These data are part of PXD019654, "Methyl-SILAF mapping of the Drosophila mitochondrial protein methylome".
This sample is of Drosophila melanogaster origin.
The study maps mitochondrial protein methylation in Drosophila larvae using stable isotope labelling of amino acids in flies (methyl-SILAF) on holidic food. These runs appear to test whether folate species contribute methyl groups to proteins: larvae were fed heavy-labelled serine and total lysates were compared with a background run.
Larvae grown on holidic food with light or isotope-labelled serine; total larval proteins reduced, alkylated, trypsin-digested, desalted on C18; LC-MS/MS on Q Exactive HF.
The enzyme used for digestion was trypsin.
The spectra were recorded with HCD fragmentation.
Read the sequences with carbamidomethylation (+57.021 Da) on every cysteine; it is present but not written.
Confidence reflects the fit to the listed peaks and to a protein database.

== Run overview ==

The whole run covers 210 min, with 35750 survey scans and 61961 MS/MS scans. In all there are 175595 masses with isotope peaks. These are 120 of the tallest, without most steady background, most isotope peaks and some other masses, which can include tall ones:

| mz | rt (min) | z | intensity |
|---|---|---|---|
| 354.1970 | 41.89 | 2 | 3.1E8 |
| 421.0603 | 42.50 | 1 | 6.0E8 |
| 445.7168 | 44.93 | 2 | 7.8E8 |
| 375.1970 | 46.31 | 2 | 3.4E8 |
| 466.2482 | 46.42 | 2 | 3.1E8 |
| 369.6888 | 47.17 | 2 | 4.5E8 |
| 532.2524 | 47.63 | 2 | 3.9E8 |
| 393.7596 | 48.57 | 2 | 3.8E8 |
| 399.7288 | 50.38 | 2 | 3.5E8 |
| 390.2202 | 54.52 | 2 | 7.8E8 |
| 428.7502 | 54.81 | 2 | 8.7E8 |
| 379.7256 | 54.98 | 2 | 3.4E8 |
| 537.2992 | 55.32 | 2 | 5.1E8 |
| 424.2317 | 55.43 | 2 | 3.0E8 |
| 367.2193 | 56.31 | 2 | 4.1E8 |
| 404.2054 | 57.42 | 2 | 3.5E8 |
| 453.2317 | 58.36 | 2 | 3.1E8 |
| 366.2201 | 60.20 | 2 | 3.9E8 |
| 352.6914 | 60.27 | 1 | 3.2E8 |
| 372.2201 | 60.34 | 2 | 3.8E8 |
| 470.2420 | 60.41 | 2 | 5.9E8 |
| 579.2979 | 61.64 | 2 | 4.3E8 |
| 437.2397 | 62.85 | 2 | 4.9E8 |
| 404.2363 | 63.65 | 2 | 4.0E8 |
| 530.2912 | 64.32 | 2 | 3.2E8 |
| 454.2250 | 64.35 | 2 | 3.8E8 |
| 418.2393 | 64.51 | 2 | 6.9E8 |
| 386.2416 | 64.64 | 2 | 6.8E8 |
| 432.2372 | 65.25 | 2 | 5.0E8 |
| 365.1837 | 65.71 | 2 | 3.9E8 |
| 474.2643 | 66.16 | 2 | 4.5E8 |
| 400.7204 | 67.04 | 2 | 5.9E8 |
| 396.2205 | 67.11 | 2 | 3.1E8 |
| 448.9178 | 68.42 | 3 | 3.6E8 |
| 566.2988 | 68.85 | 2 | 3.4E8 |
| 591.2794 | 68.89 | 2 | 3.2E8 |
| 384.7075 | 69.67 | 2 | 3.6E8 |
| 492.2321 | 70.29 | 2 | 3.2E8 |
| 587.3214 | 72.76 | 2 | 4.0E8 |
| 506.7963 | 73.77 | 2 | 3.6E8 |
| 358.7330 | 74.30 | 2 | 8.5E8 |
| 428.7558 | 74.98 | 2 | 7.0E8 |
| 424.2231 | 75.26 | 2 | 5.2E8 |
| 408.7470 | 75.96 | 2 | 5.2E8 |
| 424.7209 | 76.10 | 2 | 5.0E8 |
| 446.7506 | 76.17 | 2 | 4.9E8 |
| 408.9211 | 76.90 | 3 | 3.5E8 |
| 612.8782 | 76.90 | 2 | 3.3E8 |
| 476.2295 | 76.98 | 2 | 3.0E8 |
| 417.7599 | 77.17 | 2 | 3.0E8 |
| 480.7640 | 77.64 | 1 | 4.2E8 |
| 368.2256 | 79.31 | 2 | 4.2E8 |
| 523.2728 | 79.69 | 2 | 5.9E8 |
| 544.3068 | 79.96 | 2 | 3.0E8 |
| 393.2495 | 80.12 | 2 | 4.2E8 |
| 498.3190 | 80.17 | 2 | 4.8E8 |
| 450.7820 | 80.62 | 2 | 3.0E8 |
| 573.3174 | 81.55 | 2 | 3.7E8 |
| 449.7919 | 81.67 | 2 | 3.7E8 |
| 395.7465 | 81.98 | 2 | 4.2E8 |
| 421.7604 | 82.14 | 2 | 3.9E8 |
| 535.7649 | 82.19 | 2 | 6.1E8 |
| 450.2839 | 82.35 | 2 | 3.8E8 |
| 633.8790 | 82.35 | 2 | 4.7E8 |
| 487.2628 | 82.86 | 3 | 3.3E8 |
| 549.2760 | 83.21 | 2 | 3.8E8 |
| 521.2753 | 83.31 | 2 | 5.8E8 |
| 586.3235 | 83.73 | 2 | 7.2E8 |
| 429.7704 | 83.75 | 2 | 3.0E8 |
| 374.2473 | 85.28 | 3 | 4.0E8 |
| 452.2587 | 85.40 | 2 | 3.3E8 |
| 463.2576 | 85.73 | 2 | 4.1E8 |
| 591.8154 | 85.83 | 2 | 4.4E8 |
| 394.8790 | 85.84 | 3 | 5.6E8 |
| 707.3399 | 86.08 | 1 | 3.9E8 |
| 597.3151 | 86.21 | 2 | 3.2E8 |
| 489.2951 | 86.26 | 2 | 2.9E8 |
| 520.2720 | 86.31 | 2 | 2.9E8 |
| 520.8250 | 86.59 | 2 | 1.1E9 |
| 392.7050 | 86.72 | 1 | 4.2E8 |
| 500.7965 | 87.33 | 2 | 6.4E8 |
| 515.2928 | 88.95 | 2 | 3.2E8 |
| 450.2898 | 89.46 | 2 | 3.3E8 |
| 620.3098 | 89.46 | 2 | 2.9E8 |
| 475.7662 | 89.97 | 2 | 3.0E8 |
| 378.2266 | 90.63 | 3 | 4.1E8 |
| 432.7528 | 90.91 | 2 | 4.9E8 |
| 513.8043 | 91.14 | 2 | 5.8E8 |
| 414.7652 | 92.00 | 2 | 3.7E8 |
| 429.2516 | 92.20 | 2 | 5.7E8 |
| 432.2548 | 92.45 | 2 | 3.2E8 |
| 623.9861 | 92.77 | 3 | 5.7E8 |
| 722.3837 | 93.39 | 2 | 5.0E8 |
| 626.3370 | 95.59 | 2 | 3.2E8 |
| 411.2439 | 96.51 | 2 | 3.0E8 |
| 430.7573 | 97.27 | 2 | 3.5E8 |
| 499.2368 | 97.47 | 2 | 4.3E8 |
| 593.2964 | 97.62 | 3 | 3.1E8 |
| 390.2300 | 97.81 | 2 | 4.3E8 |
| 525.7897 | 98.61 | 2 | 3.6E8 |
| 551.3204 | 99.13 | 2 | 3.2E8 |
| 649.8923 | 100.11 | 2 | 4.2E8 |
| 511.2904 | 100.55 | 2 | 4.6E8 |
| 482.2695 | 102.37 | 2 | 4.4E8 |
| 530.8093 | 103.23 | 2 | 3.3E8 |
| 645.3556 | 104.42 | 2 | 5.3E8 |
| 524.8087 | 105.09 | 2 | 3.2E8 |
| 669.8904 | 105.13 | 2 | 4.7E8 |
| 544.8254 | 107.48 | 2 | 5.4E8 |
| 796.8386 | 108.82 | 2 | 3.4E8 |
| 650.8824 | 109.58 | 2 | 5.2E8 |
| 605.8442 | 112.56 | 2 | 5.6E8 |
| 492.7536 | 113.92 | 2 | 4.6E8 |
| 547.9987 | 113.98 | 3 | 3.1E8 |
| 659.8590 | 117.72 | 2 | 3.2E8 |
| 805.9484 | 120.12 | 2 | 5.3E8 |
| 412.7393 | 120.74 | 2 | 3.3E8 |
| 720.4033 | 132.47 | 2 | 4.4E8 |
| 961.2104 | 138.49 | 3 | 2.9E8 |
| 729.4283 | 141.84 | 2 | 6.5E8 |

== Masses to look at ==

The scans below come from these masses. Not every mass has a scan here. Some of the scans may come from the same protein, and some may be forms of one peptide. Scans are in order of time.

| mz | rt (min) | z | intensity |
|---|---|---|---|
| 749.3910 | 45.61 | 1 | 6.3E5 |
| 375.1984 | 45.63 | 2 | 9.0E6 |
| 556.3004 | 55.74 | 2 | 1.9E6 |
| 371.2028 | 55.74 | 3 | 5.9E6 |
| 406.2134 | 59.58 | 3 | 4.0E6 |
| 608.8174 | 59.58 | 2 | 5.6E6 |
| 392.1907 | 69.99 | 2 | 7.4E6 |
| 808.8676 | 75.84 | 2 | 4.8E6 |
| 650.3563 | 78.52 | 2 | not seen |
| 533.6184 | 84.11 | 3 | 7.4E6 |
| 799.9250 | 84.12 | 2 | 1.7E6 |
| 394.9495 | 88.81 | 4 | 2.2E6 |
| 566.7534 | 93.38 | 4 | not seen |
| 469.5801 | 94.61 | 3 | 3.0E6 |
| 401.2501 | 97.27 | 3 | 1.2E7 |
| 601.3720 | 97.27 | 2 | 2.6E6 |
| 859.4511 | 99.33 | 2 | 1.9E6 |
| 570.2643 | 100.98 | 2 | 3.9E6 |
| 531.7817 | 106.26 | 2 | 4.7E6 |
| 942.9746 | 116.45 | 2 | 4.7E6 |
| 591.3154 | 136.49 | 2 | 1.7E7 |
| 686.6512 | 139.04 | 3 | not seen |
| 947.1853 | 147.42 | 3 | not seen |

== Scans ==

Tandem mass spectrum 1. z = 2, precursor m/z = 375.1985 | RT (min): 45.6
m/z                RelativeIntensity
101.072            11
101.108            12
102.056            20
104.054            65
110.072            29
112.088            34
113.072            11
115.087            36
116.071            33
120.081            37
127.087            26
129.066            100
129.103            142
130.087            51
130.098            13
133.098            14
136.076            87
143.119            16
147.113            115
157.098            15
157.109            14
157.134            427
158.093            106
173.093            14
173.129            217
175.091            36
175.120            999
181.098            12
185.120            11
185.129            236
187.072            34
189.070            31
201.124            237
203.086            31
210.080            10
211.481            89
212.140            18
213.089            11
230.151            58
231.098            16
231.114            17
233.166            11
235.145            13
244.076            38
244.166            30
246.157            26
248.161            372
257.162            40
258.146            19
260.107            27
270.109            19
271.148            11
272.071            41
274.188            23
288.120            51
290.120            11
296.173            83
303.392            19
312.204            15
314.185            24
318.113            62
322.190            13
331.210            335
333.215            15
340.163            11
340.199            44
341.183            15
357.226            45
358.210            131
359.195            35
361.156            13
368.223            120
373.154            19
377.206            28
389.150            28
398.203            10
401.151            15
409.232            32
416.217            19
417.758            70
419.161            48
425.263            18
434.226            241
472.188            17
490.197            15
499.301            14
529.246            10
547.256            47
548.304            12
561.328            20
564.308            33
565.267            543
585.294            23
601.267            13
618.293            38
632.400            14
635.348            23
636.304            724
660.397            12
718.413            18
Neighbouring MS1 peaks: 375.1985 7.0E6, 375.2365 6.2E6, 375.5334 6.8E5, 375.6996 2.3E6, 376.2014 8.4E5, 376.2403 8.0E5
Suggested sequence: IAMGETK (firm, 99%)
Protein: Large ribosomal subunit protein uL23m (mRpL23, Q9W021)
Peaks accounted for: 101.108 (K immonium), 102.056 (E immonium), 104.054 (M immonium), 129.103 (y1-18), 130.087 (y1-17), 147.113 (y1), 157.134 (a2), 175.091 (AM-28 internal), 185.129 (b2), 187.072 (GE internal), 189.070 (MG internal), 203.086 (AM internal), 213.089 (ET-18 internal), 230.151 (y2-18), 231.098 (ET internal), 248.161 (y2), 260.107 (AMG internal), 270.109 (GET-18 internal), 288.120 (GET internal), 318.113 (MGE internal), 359.195 (y3-18), 377.206 (y3), 389.150 (AMGE internal), 416.217 (y4-18), 419.161 (MGET internal), 434.226 (y4), 547.256 (y5-18), 565.267 (y5), 618.293 (y6-18), 636.304 (y6)

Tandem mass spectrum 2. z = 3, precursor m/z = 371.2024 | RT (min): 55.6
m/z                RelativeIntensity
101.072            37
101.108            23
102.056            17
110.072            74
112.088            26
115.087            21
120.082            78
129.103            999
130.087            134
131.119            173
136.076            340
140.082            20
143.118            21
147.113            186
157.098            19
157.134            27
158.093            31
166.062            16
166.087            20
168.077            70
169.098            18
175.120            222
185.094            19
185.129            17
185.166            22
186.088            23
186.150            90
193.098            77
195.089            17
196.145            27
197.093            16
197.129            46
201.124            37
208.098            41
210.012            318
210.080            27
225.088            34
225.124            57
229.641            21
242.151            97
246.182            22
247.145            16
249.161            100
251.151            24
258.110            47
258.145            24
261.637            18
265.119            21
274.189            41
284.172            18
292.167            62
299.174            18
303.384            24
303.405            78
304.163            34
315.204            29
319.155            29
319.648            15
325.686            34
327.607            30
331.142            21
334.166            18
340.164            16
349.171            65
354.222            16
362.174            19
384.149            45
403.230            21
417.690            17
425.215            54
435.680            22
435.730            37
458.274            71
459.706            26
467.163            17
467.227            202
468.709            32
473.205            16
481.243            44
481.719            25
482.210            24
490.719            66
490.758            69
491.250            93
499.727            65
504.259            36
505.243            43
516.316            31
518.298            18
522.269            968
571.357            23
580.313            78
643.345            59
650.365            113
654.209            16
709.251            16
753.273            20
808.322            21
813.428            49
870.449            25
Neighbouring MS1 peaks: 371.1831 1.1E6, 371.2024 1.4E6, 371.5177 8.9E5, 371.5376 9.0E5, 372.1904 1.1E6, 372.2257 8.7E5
Suggested sequence: IQGYKPSYR (firm, 99%)
Protein: LD23856p (FBgn 33734, Q7K4T8)
Peaks accounted for: 101.072 (Q immonium), 101.108 (K immonium), 112.088 (R-17 immonium), 136.076 (Y immonium), 158.093 (y1-17), 175.120 (y1), 225.124 (b2-17), 242.151 (b2), 261.637 (y4^2+), 299.174 (b3), 325.686 (y5^2+), 425.215 (y3), 435.730 (y7^2+), 490.758 (y8-18^2+), 491.250 (y8-17^2+), 504.259 (y4-18), 505.243 (y4-17), 522.269 (y4), 650.365 (y5), 813.428 (y6), 870.449 (y7)

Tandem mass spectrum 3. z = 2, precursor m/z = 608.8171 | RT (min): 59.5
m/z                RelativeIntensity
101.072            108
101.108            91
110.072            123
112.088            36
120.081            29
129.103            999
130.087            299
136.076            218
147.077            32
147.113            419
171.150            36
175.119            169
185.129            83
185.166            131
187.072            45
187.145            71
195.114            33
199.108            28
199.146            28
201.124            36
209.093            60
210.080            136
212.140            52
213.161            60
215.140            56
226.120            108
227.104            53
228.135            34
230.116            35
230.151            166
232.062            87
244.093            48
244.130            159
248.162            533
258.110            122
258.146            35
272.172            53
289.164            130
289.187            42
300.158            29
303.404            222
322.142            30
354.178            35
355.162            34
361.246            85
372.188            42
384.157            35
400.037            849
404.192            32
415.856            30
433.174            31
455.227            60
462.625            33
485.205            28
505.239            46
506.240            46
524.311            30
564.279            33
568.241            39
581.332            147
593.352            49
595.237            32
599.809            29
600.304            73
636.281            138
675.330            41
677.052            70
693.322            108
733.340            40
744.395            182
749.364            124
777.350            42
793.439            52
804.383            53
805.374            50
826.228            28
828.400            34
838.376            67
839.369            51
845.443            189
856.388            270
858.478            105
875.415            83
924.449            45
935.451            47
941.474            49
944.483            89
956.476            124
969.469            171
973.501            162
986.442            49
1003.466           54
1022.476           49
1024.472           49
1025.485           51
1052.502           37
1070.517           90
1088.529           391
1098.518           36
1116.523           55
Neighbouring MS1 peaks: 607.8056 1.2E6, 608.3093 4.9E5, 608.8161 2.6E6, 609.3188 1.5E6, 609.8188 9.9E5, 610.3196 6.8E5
Suggested sequence: KDQTYGYITK (firm, 99%)
Protein: Large ribosomal subunit protein uL23m (mRpL23, Q9W021)
Peaks accounted for: 101.072 (Q immonium), 101.108 (a1), 129.103 (y1-18), 130.087 (y1-17), 136.076 (Y immonium), 147.113 (y1), 187.145 (IT-28 internal), 215.140 (IT internal), 226.120 (b2-18), 227.104 (b2-17), 230.116 (QT internal), 230.151 (y2-18), 244.093 (DQ internal), 244.130 (b2), 248.162 (y2), 322.142 (TYG internal), 354.178 (b3-18), 355.162 (b3-17), 361.246 (y3), 372.188 (b3), 384.157 (YGY internal), 455.227 (b4-18), 485.205 (TYGY internal), 524.311 (y4), 581.332 (y5), 599.809 (parent-18^2+), 600.304 (parent-17^2+), 693.322 (b6), 744.395 (y6), 838.376 (b7-18), 845.443 (y7), 856.388 (b7), 941.474 (a8), 956.476 (y8-17), 969.469 (b8), 973.501 (y8), 1052.502 (b9-18), 1070.517 (b9), 1088.529 (y9)

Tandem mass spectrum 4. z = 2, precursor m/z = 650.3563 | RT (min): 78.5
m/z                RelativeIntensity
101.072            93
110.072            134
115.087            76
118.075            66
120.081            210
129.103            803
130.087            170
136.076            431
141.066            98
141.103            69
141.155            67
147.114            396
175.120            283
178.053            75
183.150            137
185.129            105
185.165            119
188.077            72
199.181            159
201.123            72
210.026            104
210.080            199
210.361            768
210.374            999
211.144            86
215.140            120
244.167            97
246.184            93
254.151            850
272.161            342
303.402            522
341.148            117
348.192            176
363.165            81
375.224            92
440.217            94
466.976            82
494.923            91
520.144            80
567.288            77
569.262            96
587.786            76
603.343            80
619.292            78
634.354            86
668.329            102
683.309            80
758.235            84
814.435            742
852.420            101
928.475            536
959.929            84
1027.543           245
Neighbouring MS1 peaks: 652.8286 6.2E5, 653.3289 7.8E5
Suggested sequence: no confident match

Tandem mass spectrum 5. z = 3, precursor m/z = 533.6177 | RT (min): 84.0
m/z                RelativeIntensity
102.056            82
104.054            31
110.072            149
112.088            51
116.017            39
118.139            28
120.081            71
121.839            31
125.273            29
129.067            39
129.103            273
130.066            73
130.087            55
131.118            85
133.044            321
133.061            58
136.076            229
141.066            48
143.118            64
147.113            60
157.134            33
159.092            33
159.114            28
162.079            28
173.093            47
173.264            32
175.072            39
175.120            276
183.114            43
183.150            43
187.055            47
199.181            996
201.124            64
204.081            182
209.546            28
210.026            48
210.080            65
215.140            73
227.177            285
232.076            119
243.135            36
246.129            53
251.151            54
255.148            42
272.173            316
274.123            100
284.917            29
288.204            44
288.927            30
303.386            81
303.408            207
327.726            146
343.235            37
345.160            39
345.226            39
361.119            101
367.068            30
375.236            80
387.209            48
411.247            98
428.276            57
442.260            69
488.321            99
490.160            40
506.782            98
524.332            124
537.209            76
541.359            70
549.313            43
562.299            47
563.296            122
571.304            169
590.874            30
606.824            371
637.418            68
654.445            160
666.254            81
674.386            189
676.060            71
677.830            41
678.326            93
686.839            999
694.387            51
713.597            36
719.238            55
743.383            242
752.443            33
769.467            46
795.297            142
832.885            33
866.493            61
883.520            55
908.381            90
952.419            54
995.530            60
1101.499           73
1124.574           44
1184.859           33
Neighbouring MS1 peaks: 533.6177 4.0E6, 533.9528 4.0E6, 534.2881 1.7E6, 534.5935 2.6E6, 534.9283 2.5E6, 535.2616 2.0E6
Suggested sequence: ILCAEENDIIRPR (firm, 99%)
Protein: LD23856p (FBgn 33734, Q7K4T8)
Peaks accounted for: 102.056 (E immonium), 112.088 (R-17 immonium), 133.044 (C(cam) immonium), 175.120 (y1), 199.181 (a2), 204.081 (CA-28 internal), 227.177 (b2), 232.076 (CA internal), 246.129 (LC-28 internal), 255.148 (y2-17), 272.173 (y2), 274.123 (LC internal), 327.726 (y5^2+), 345.160 (LCA internal), 361.119 (CAE internal), 387.209 (b3), 411.247 (y3-17), 428.276 (y3), 442.260 (y7^2+), 490.160 (CAEE internal), 506.782 (y8^2+), 524.332 (y4-17), 541.359 (y4), 562.299 (y9-18^2+), 571.304 (y9^2+), 606.824 (y10^2+), 637.418 (y5-17), 654.445 (y5), 677.830 (y11-18^2+), 678.326 (y11-17^2+), 686.839 (y11^2+), 743.383 (y12^2+), 752.443 (y6-17), 769.467 (y6), 866.493 (y7-17), 883.520 (y7), 995.530 (y8-17), 1124.574 (y9-17)
Probably co-isolated: DSIKHILEESCDR, 3+, precursor 534.59. Ions: 537.209 (y4), 666.254 (y5), 694.387 (b6), 795.297 (y6), 908.381 (y7)

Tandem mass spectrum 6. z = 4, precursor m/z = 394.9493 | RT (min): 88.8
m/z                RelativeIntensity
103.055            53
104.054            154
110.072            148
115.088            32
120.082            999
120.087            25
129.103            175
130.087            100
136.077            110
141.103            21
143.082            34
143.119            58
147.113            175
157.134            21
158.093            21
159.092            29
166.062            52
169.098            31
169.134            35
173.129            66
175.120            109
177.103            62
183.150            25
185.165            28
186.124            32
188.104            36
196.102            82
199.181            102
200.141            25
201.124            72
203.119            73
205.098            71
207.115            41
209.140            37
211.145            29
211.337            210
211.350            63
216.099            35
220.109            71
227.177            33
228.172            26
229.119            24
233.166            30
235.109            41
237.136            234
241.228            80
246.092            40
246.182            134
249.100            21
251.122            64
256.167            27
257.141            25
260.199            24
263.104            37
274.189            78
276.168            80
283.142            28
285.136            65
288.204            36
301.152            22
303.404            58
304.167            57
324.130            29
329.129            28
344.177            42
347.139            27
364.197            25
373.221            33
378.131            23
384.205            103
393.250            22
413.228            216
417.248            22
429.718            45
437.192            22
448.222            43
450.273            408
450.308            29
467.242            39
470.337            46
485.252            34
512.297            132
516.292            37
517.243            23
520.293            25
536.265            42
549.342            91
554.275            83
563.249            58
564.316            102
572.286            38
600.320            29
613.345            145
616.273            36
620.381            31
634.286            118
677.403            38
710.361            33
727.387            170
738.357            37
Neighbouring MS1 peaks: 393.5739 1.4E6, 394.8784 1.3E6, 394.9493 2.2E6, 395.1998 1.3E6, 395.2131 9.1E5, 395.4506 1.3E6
Suggested sequence: VHFTSFMNTVHTR (firm, 99%)
Protein: LD23856p (FBgn 33734, Q7K4T8)
Peaks accounted for: 104.054 (M immonium), 110.072 (H immonium), 120.082 (F immonium), 158.093 (y1-17), 175.120 (y1), 207.115 (y3^2+), 209.140 (a2), 237.136 (b2), 276.168 (y2), 329.129 (MNT-18 internal), 347.139 (MNT internal), 364.197 (y6^2+), 384.205 (b3), 413.228 (y3), 429.718 (y7^2+), 467.242 (b4-18), 485.252 (b4), 512.297 (y4), 554.275 (b5-18), 572.286 (b5), 613.345 (y5), 710.361 (y6-17), 727.387 (y6)

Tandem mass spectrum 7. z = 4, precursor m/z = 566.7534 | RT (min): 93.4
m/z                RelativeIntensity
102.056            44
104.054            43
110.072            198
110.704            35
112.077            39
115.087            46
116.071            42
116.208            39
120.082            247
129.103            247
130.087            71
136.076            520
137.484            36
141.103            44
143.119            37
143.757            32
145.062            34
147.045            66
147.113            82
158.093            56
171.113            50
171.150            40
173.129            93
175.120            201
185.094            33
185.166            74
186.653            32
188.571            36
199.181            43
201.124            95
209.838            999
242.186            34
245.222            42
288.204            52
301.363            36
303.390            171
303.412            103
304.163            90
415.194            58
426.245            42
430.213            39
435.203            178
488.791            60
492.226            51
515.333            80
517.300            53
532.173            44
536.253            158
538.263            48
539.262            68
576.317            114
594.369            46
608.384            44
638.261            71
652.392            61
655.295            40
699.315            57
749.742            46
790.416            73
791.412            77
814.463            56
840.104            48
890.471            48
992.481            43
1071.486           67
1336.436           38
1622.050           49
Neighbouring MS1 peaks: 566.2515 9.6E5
Suggested sequence: no reliable match

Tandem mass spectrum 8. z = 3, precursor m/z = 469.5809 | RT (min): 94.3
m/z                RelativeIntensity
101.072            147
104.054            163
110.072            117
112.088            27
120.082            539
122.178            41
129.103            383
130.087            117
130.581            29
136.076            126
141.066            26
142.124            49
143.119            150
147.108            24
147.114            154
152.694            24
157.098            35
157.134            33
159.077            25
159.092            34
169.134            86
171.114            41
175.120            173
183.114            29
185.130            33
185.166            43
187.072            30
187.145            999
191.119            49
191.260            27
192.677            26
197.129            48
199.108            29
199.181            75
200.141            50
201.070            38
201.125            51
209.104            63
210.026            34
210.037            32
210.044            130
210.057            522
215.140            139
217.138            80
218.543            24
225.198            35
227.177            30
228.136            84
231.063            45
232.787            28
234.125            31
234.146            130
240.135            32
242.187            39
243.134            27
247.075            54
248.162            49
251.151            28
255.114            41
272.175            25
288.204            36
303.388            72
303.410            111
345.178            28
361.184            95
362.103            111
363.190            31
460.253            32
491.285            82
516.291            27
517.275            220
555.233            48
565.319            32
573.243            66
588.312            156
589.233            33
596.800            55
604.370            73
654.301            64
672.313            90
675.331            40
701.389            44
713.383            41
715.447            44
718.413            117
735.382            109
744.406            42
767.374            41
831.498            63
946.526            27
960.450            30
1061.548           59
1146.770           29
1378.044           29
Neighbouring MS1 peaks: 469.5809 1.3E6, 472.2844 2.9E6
Suggested sequence: TLMDDLNIKESK (firm, 99%)
Protein: LD23856p (FBgn 33734, Q7K4T8)
Peaks accounted for: 104.054 (M immonium), 129.103 (y1-18), 130.087 (y1-17), 147.114 (y1), 187.145 (a2), 197.129 (b2-18), 215.140 (b2), 234.146 (y2), 345.178 (y3-18), 362.103 (MDD internal), 363.190 (y3), 491.285 (y4), 596.800 (y10^2+), 604.370 (y5), 701.389 (y6-17), 718.413 (y6), 831.498 (y7), 946.526 (y8), 1061.548 (y9)

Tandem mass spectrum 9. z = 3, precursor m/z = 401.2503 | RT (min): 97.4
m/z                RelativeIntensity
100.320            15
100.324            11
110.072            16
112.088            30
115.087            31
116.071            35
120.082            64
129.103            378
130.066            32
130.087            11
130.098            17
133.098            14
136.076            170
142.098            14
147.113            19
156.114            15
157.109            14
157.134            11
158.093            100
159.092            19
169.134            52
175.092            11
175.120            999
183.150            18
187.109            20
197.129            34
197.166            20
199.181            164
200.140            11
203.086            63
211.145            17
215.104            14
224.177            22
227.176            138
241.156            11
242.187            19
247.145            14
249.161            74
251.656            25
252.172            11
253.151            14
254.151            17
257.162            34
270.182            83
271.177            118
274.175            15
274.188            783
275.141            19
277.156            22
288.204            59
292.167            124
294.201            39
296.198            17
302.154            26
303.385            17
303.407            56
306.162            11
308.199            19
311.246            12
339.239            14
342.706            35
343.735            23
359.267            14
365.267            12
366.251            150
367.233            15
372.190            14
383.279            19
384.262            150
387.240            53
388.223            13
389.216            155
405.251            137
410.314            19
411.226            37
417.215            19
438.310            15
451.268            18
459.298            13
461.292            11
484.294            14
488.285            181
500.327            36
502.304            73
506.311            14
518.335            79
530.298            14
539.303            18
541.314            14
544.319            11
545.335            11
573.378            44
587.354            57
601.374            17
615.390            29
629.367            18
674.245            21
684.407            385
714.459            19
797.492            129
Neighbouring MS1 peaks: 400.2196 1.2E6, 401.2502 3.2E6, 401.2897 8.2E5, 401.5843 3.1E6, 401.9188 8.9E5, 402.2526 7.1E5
Suggested sequence: IYKLPVVDVR (firm, 99%)
Protein: Large ribosomal subunit protein uL23m (mRpL23, Q9W021)
Peaks accounted for: 112.088 (R-17 immonium), 136.076 (Y immonium), 157.109 (y1-18), 158.093 (y1-17), 169.134 (PV-28 internal), 175.120 (y1), 183.150 (LP-28 internal), 187.109 (VD-28 internal), 197.129 (PV internal), 211.145 (LP internal), 215.104 (VD internal), 242.187 (KL internal), 249.161 (a2), 257.162 (y2-17), 274.188 (y2), 277.156 (b2), 292.167 (YK internal), 296.198 (PVV internal), 308.199 (b5^2+), 339.239 (KLP internal), 342.706 (y6^2+), 372.190 (y3-17), 387.240 (b3-18), 388.223 (b3-17), 389.216 (y3), 405.251 (b3), 411.226 (PVVD internal), 438.310 (KLPV internal), 488.285 (y4), 500.327 (b4-18), 502.304 (YKLP internal), 518.335 (b4), 587.354 (y5), 601.374 (parent^2+), 615.390 (b5), 684.407 (y6), 714.459 (b6), 797.492 (y7)

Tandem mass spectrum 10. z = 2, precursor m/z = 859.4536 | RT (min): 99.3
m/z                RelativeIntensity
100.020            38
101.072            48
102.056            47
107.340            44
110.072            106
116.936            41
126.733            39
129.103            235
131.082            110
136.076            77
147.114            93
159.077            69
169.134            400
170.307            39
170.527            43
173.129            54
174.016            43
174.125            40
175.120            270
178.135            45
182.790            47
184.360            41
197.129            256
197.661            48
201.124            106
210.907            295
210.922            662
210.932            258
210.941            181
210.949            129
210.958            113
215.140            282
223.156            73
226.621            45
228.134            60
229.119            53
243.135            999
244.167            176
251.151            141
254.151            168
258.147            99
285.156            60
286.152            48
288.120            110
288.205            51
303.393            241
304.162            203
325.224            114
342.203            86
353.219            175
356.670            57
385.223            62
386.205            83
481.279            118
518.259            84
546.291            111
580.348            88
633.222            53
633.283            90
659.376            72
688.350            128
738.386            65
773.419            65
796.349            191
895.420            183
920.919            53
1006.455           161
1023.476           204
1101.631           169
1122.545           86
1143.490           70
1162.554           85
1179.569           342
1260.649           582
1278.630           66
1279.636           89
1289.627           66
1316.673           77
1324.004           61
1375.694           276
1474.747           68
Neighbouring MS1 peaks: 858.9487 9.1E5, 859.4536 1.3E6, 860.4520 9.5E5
Suggested sequence: IEVPVGVQVYDDQQK with an M+1 precursor (firm, 99%)
Protein: GTP-binding protein 10 homolog (CG10628, Q9I7M2)
Peaks accounted for: 101.072 (Q immonium), 102.056 (E immonium), 129.103 (y1-18), 136.076 (Y immonium), 147.114 (y1), 215.140 (a2), 243.135 (b2), 254.151 (PVG internal), 258.147 (y2-17), 285.156 (GVQ internal), 342.203 (b3), 353.219 (VPVG internal), 385.223 (y3-18), 386.205 (y3-17), 481.279 (PVGVQ internal), 518.259 (y4), 580.348 (PVGVQV internal), 633.283 (y5), 688.350 (y12^2+), 796.349 (y6), 895.420 (y7), 1006.455 (y8-17), 1023.476 (y8), 1122.545 (y9), 1179.569 (y10), 1278.630 (y11), 1279.636 (y11 M+1), 1375.694 (y12), 1474.747 (y13)

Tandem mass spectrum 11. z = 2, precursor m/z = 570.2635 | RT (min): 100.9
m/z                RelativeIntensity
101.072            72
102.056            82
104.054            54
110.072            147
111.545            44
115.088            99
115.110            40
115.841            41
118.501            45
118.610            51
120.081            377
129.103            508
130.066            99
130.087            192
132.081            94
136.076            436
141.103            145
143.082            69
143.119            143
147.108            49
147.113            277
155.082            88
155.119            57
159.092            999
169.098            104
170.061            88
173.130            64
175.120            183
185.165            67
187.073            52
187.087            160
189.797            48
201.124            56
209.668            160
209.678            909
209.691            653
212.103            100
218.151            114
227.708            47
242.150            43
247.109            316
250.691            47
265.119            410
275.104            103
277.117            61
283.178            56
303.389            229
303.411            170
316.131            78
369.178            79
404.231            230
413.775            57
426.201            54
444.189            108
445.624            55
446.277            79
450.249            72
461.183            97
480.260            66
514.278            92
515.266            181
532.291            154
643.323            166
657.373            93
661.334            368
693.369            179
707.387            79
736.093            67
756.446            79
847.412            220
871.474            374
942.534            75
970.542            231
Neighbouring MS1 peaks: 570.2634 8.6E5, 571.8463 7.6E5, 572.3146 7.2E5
Suggested sequence: EYWEQWAK (firm, 99%)
Protein: LD23856p (FBgn 33734, Q7K4T8)
Peaks accounted for: 101.072 (Q immonium), 102.056 (a1), 129.103 (y1-18), 130.087 (y1-17), 136.076 (Y immonium), 147.113 (y1), 159.092 (W immonium), 201.124 (y2-17), 218.151 (y2), 265.119 (a2), 275.104 (b2-18), 404.231 (y3), 444.189 (WEQ internal), 461.183 (b3-18), 514.278 (y4-18), 515.266 (y4-17), 532.291 (y4), 643.323 (y5-18), 661.334 (y5), 847.412 (y6)

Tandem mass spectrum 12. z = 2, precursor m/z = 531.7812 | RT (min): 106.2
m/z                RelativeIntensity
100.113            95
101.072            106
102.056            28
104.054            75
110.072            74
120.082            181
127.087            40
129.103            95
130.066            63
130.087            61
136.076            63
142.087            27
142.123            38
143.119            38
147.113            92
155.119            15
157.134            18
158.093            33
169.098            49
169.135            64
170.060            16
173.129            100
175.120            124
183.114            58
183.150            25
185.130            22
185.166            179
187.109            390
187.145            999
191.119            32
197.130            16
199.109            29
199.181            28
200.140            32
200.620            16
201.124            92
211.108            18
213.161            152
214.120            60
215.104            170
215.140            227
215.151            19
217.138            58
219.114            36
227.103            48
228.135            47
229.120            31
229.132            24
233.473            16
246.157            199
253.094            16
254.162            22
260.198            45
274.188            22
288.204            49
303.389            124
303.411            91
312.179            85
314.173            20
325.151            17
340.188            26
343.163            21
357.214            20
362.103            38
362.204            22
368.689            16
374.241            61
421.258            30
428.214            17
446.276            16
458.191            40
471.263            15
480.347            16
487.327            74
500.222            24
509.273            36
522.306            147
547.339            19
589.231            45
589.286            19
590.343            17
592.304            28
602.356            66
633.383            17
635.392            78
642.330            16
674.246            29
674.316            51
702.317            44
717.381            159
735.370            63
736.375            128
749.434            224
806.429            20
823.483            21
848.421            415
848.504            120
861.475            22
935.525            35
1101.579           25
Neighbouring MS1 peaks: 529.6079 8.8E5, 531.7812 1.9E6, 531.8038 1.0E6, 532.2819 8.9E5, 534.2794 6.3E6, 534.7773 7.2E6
Against scan 8, this peptide measures about 344.17 Da lighter. The peaks in common include that scan's b2 and y1. Shifted by that mass: scan 8's y5 to 260.198 (y2 here), y6 to 374.241 (y3 here), y7 to 487.327 (y4 here), y8 to 602.356 (y5 here), y9 to 717.381 (y6 here).
Suggested sequence: TLMDDLNIK (firm, 99%)
Protein: LD23856p (FBgn 33734, Q7K4T8)
Peaks accounted for: 104.054 (M immonium), 129.103 (y1-18), 130.087 (y1-17), 147.113 (y1), 187.145 (a2), 197.130 (b2-18), 215.140 (b2), 260.198 (y2), 343.163 (DLN internal), 357.214 (y3-17), 362.103 (MDD internal), 374.241 (y3), 458.191 (DDLN internal), 487.327 (y4), 602.356 (y5), 717.381 (y6), 848.421 (y7)

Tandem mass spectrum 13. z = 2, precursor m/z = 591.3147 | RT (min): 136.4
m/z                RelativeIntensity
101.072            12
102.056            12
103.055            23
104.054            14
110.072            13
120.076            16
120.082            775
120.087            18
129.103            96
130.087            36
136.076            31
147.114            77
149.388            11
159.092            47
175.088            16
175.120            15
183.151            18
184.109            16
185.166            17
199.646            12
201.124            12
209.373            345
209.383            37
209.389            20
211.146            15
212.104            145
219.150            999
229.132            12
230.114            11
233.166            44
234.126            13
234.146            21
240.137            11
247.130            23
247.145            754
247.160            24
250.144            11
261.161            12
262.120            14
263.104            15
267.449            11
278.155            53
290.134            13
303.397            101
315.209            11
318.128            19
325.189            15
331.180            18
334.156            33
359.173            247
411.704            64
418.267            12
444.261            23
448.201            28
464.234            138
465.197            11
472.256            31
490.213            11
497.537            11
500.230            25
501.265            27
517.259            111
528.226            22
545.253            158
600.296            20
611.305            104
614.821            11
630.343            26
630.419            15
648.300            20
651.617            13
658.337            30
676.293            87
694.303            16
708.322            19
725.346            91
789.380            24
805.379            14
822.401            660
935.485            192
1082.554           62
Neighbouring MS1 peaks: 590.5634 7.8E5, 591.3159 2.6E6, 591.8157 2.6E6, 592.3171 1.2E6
Suggested sequence: VFLPNFWMK (firm, 99%)
Protein: Large ribosomal subunit protein uL23m (mRpL23, Q9W021)
Peaks accounted for: 104.054 (M immonium), 120.082 (F immonium), 129.103 (y1-18), 130.087 (y1-17), 147.114 (y1), 159.092 (W immonium), 183.151 (LP-28 internal), 184.109 (PN-28 internal), 211.146 (LP internal), 212.104 (PN internal), 219.150 (a2), 229.132 (b2-18), 233.166 (FL-28 internal), 234.126 (NF-28 internal), 247.145 (b2), 261.161 (FL internal), 262.120 (NF internal), 278.155 (y2), 290.134 (WM-28 internal), 318.128 (WM internal), 325.189 (LPN internal), 334.156 (FW internal), 359.173 (PNF internal), 411.704 (y6^2+), 448.201 (NFW internal), 464.234 (y3), 465.197 (FWM internal), 472.256 (FLPN internal), 545.253 (PNFW internal), 611.305 (y4), 676.293 (PNFWM internal), 708.322 (y5-17), 725.346 (y5), 805.379 (y6-17), 822.401 (y6), 935.485 (y7), 1082.554 (y8)

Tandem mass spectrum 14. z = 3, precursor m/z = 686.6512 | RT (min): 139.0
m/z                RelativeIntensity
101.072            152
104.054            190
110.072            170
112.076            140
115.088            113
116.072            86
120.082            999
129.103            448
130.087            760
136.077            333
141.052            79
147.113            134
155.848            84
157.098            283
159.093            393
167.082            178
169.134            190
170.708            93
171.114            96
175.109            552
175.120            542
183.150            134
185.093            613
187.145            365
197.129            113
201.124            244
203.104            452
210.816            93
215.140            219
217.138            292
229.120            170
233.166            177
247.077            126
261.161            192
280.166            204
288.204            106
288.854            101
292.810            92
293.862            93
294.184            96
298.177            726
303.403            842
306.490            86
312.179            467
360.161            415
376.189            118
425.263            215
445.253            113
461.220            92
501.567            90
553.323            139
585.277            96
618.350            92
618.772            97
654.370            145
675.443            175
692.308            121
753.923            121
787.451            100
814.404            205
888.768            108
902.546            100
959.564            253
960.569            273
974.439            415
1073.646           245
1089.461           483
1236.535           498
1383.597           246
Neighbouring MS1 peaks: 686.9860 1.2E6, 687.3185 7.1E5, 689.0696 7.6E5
Suggested sequence: TTLMDLFFDCCTQIHR (firm, 99%)
Protein: LD23856p (FBgn 33734, Q7K4T8)
Peaks accounted for: 101.072 (Q immonium), 104.054 (M immonium), 110.072 (H immonium), 120.082 (F immonium), 175.109 (a2), 175.120 (y1), 185.093 (b2-18), 187.145 (TL-28 internal), 197.129 (TL-18 internal), 201.124 (DL-28 internal), 203.104 (b2), 215.140 (TL internal), 229.120 (DL internal), 233.166 (LF-28 internal), 247.077 (MD internal), 261.161 (LF internal), 298.177 (b3-18), 312.179 (y2), 360.161 (LMD internal), 376.189 (DLF internal), 425.263 (y3), 553.323 (y4), 618.772 (y9^2+), 654.370 (y5), 692.308 (y10^2+), 814.404 (y6), 974.439 (y7), 1089.461 (y8), 1236.535 (y9), 1383.597 (y10)

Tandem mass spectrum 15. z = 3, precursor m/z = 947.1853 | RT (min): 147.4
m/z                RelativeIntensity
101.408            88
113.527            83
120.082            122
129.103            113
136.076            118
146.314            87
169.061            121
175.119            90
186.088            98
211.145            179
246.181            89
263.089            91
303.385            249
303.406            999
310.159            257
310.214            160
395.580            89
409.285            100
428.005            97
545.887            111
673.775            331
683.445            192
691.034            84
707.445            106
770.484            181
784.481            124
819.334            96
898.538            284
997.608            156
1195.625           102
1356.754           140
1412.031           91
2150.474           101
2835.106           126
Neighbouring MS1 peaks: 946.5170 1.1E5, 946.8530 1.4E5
Suggested sequence: unidentified

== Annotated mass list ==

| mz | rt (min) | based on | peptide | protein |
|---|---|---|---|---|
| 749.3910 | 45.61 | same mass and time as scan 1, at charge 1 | IAMGETK | mRpL23 |
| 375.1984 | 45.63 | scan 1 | IAMGETK | mRpL23 |
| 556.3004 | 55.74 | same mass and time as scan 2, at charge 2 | IQGYKPSYR | LD23856p (Q7K4T8) |
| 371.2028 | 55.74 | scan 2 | IQGYKPSYR | LD23856p (Q7K4T8) |
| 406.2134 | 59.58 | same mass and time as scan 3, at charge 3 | KDQTYGYITK | mRpL23 |
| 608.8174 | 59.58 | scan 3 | KDQTYGYITK | mRpL23 |
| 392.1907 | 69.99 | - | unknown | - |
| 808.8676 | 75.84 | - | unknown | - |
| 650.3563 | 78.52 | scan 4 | unknown | - |
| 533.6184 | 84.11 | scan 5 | ILCAEENDIIRPR | LD23856p (Q7K4T8) |
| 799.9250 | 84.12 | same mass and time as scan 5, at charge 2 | ILCAEENDIIRPR | LD23856p (Q7K4T8) |
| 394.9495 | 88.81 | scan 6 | VHFTSFMNTVHTR | LD23856p (Q7K4T8) |
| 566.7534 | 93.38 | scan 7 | unknown | - |
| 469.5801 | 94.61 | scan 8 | TLMDDLNIKESK | LD23856p (Q7K4T8) |
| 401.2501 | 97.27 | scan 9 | IYKLPVVDVR | mRpL23 |
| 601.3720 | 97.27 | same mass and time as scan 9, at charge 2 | IYKLPVVDVR | mRpL23 |
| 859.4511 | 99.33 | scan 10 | IEVPVGVQVYDDQQK with an M+1 precursor | CG10628 |
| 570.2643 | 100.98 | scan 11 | EYWEQWAK | LD23856p (Q7K4T8) |
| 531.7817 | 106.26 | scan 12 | TLMDDLNIK | LD23856p (Q7K4T8) |
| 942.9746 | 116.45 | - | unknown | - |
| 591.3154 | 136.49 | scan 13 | VFLPNFWMK | mRpL23 |
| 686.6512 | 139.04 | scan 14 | TTLMDLFFDCCTQIHR | LD23856p (Q7K4T8) |
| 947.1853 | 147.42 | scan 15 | unknown | - |

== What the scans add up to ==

- Scans 1, 3, 9 and 13: 4 peptides of Large ribosomal subunit protein uL23m (mRpL23, Q9W021). These scans cover residues 18-26, 59-68 and 71-87 of its 150 residues.
- Scans 2, 5, 6, 8, 11, 12 and 14: 7 peptides of LD23856p (FBgn 33734, Q7K4T8). These scans cover residues 65-73, 121-136, 140-152, 293-305, 411-422 and 449-456 of its 458 residues.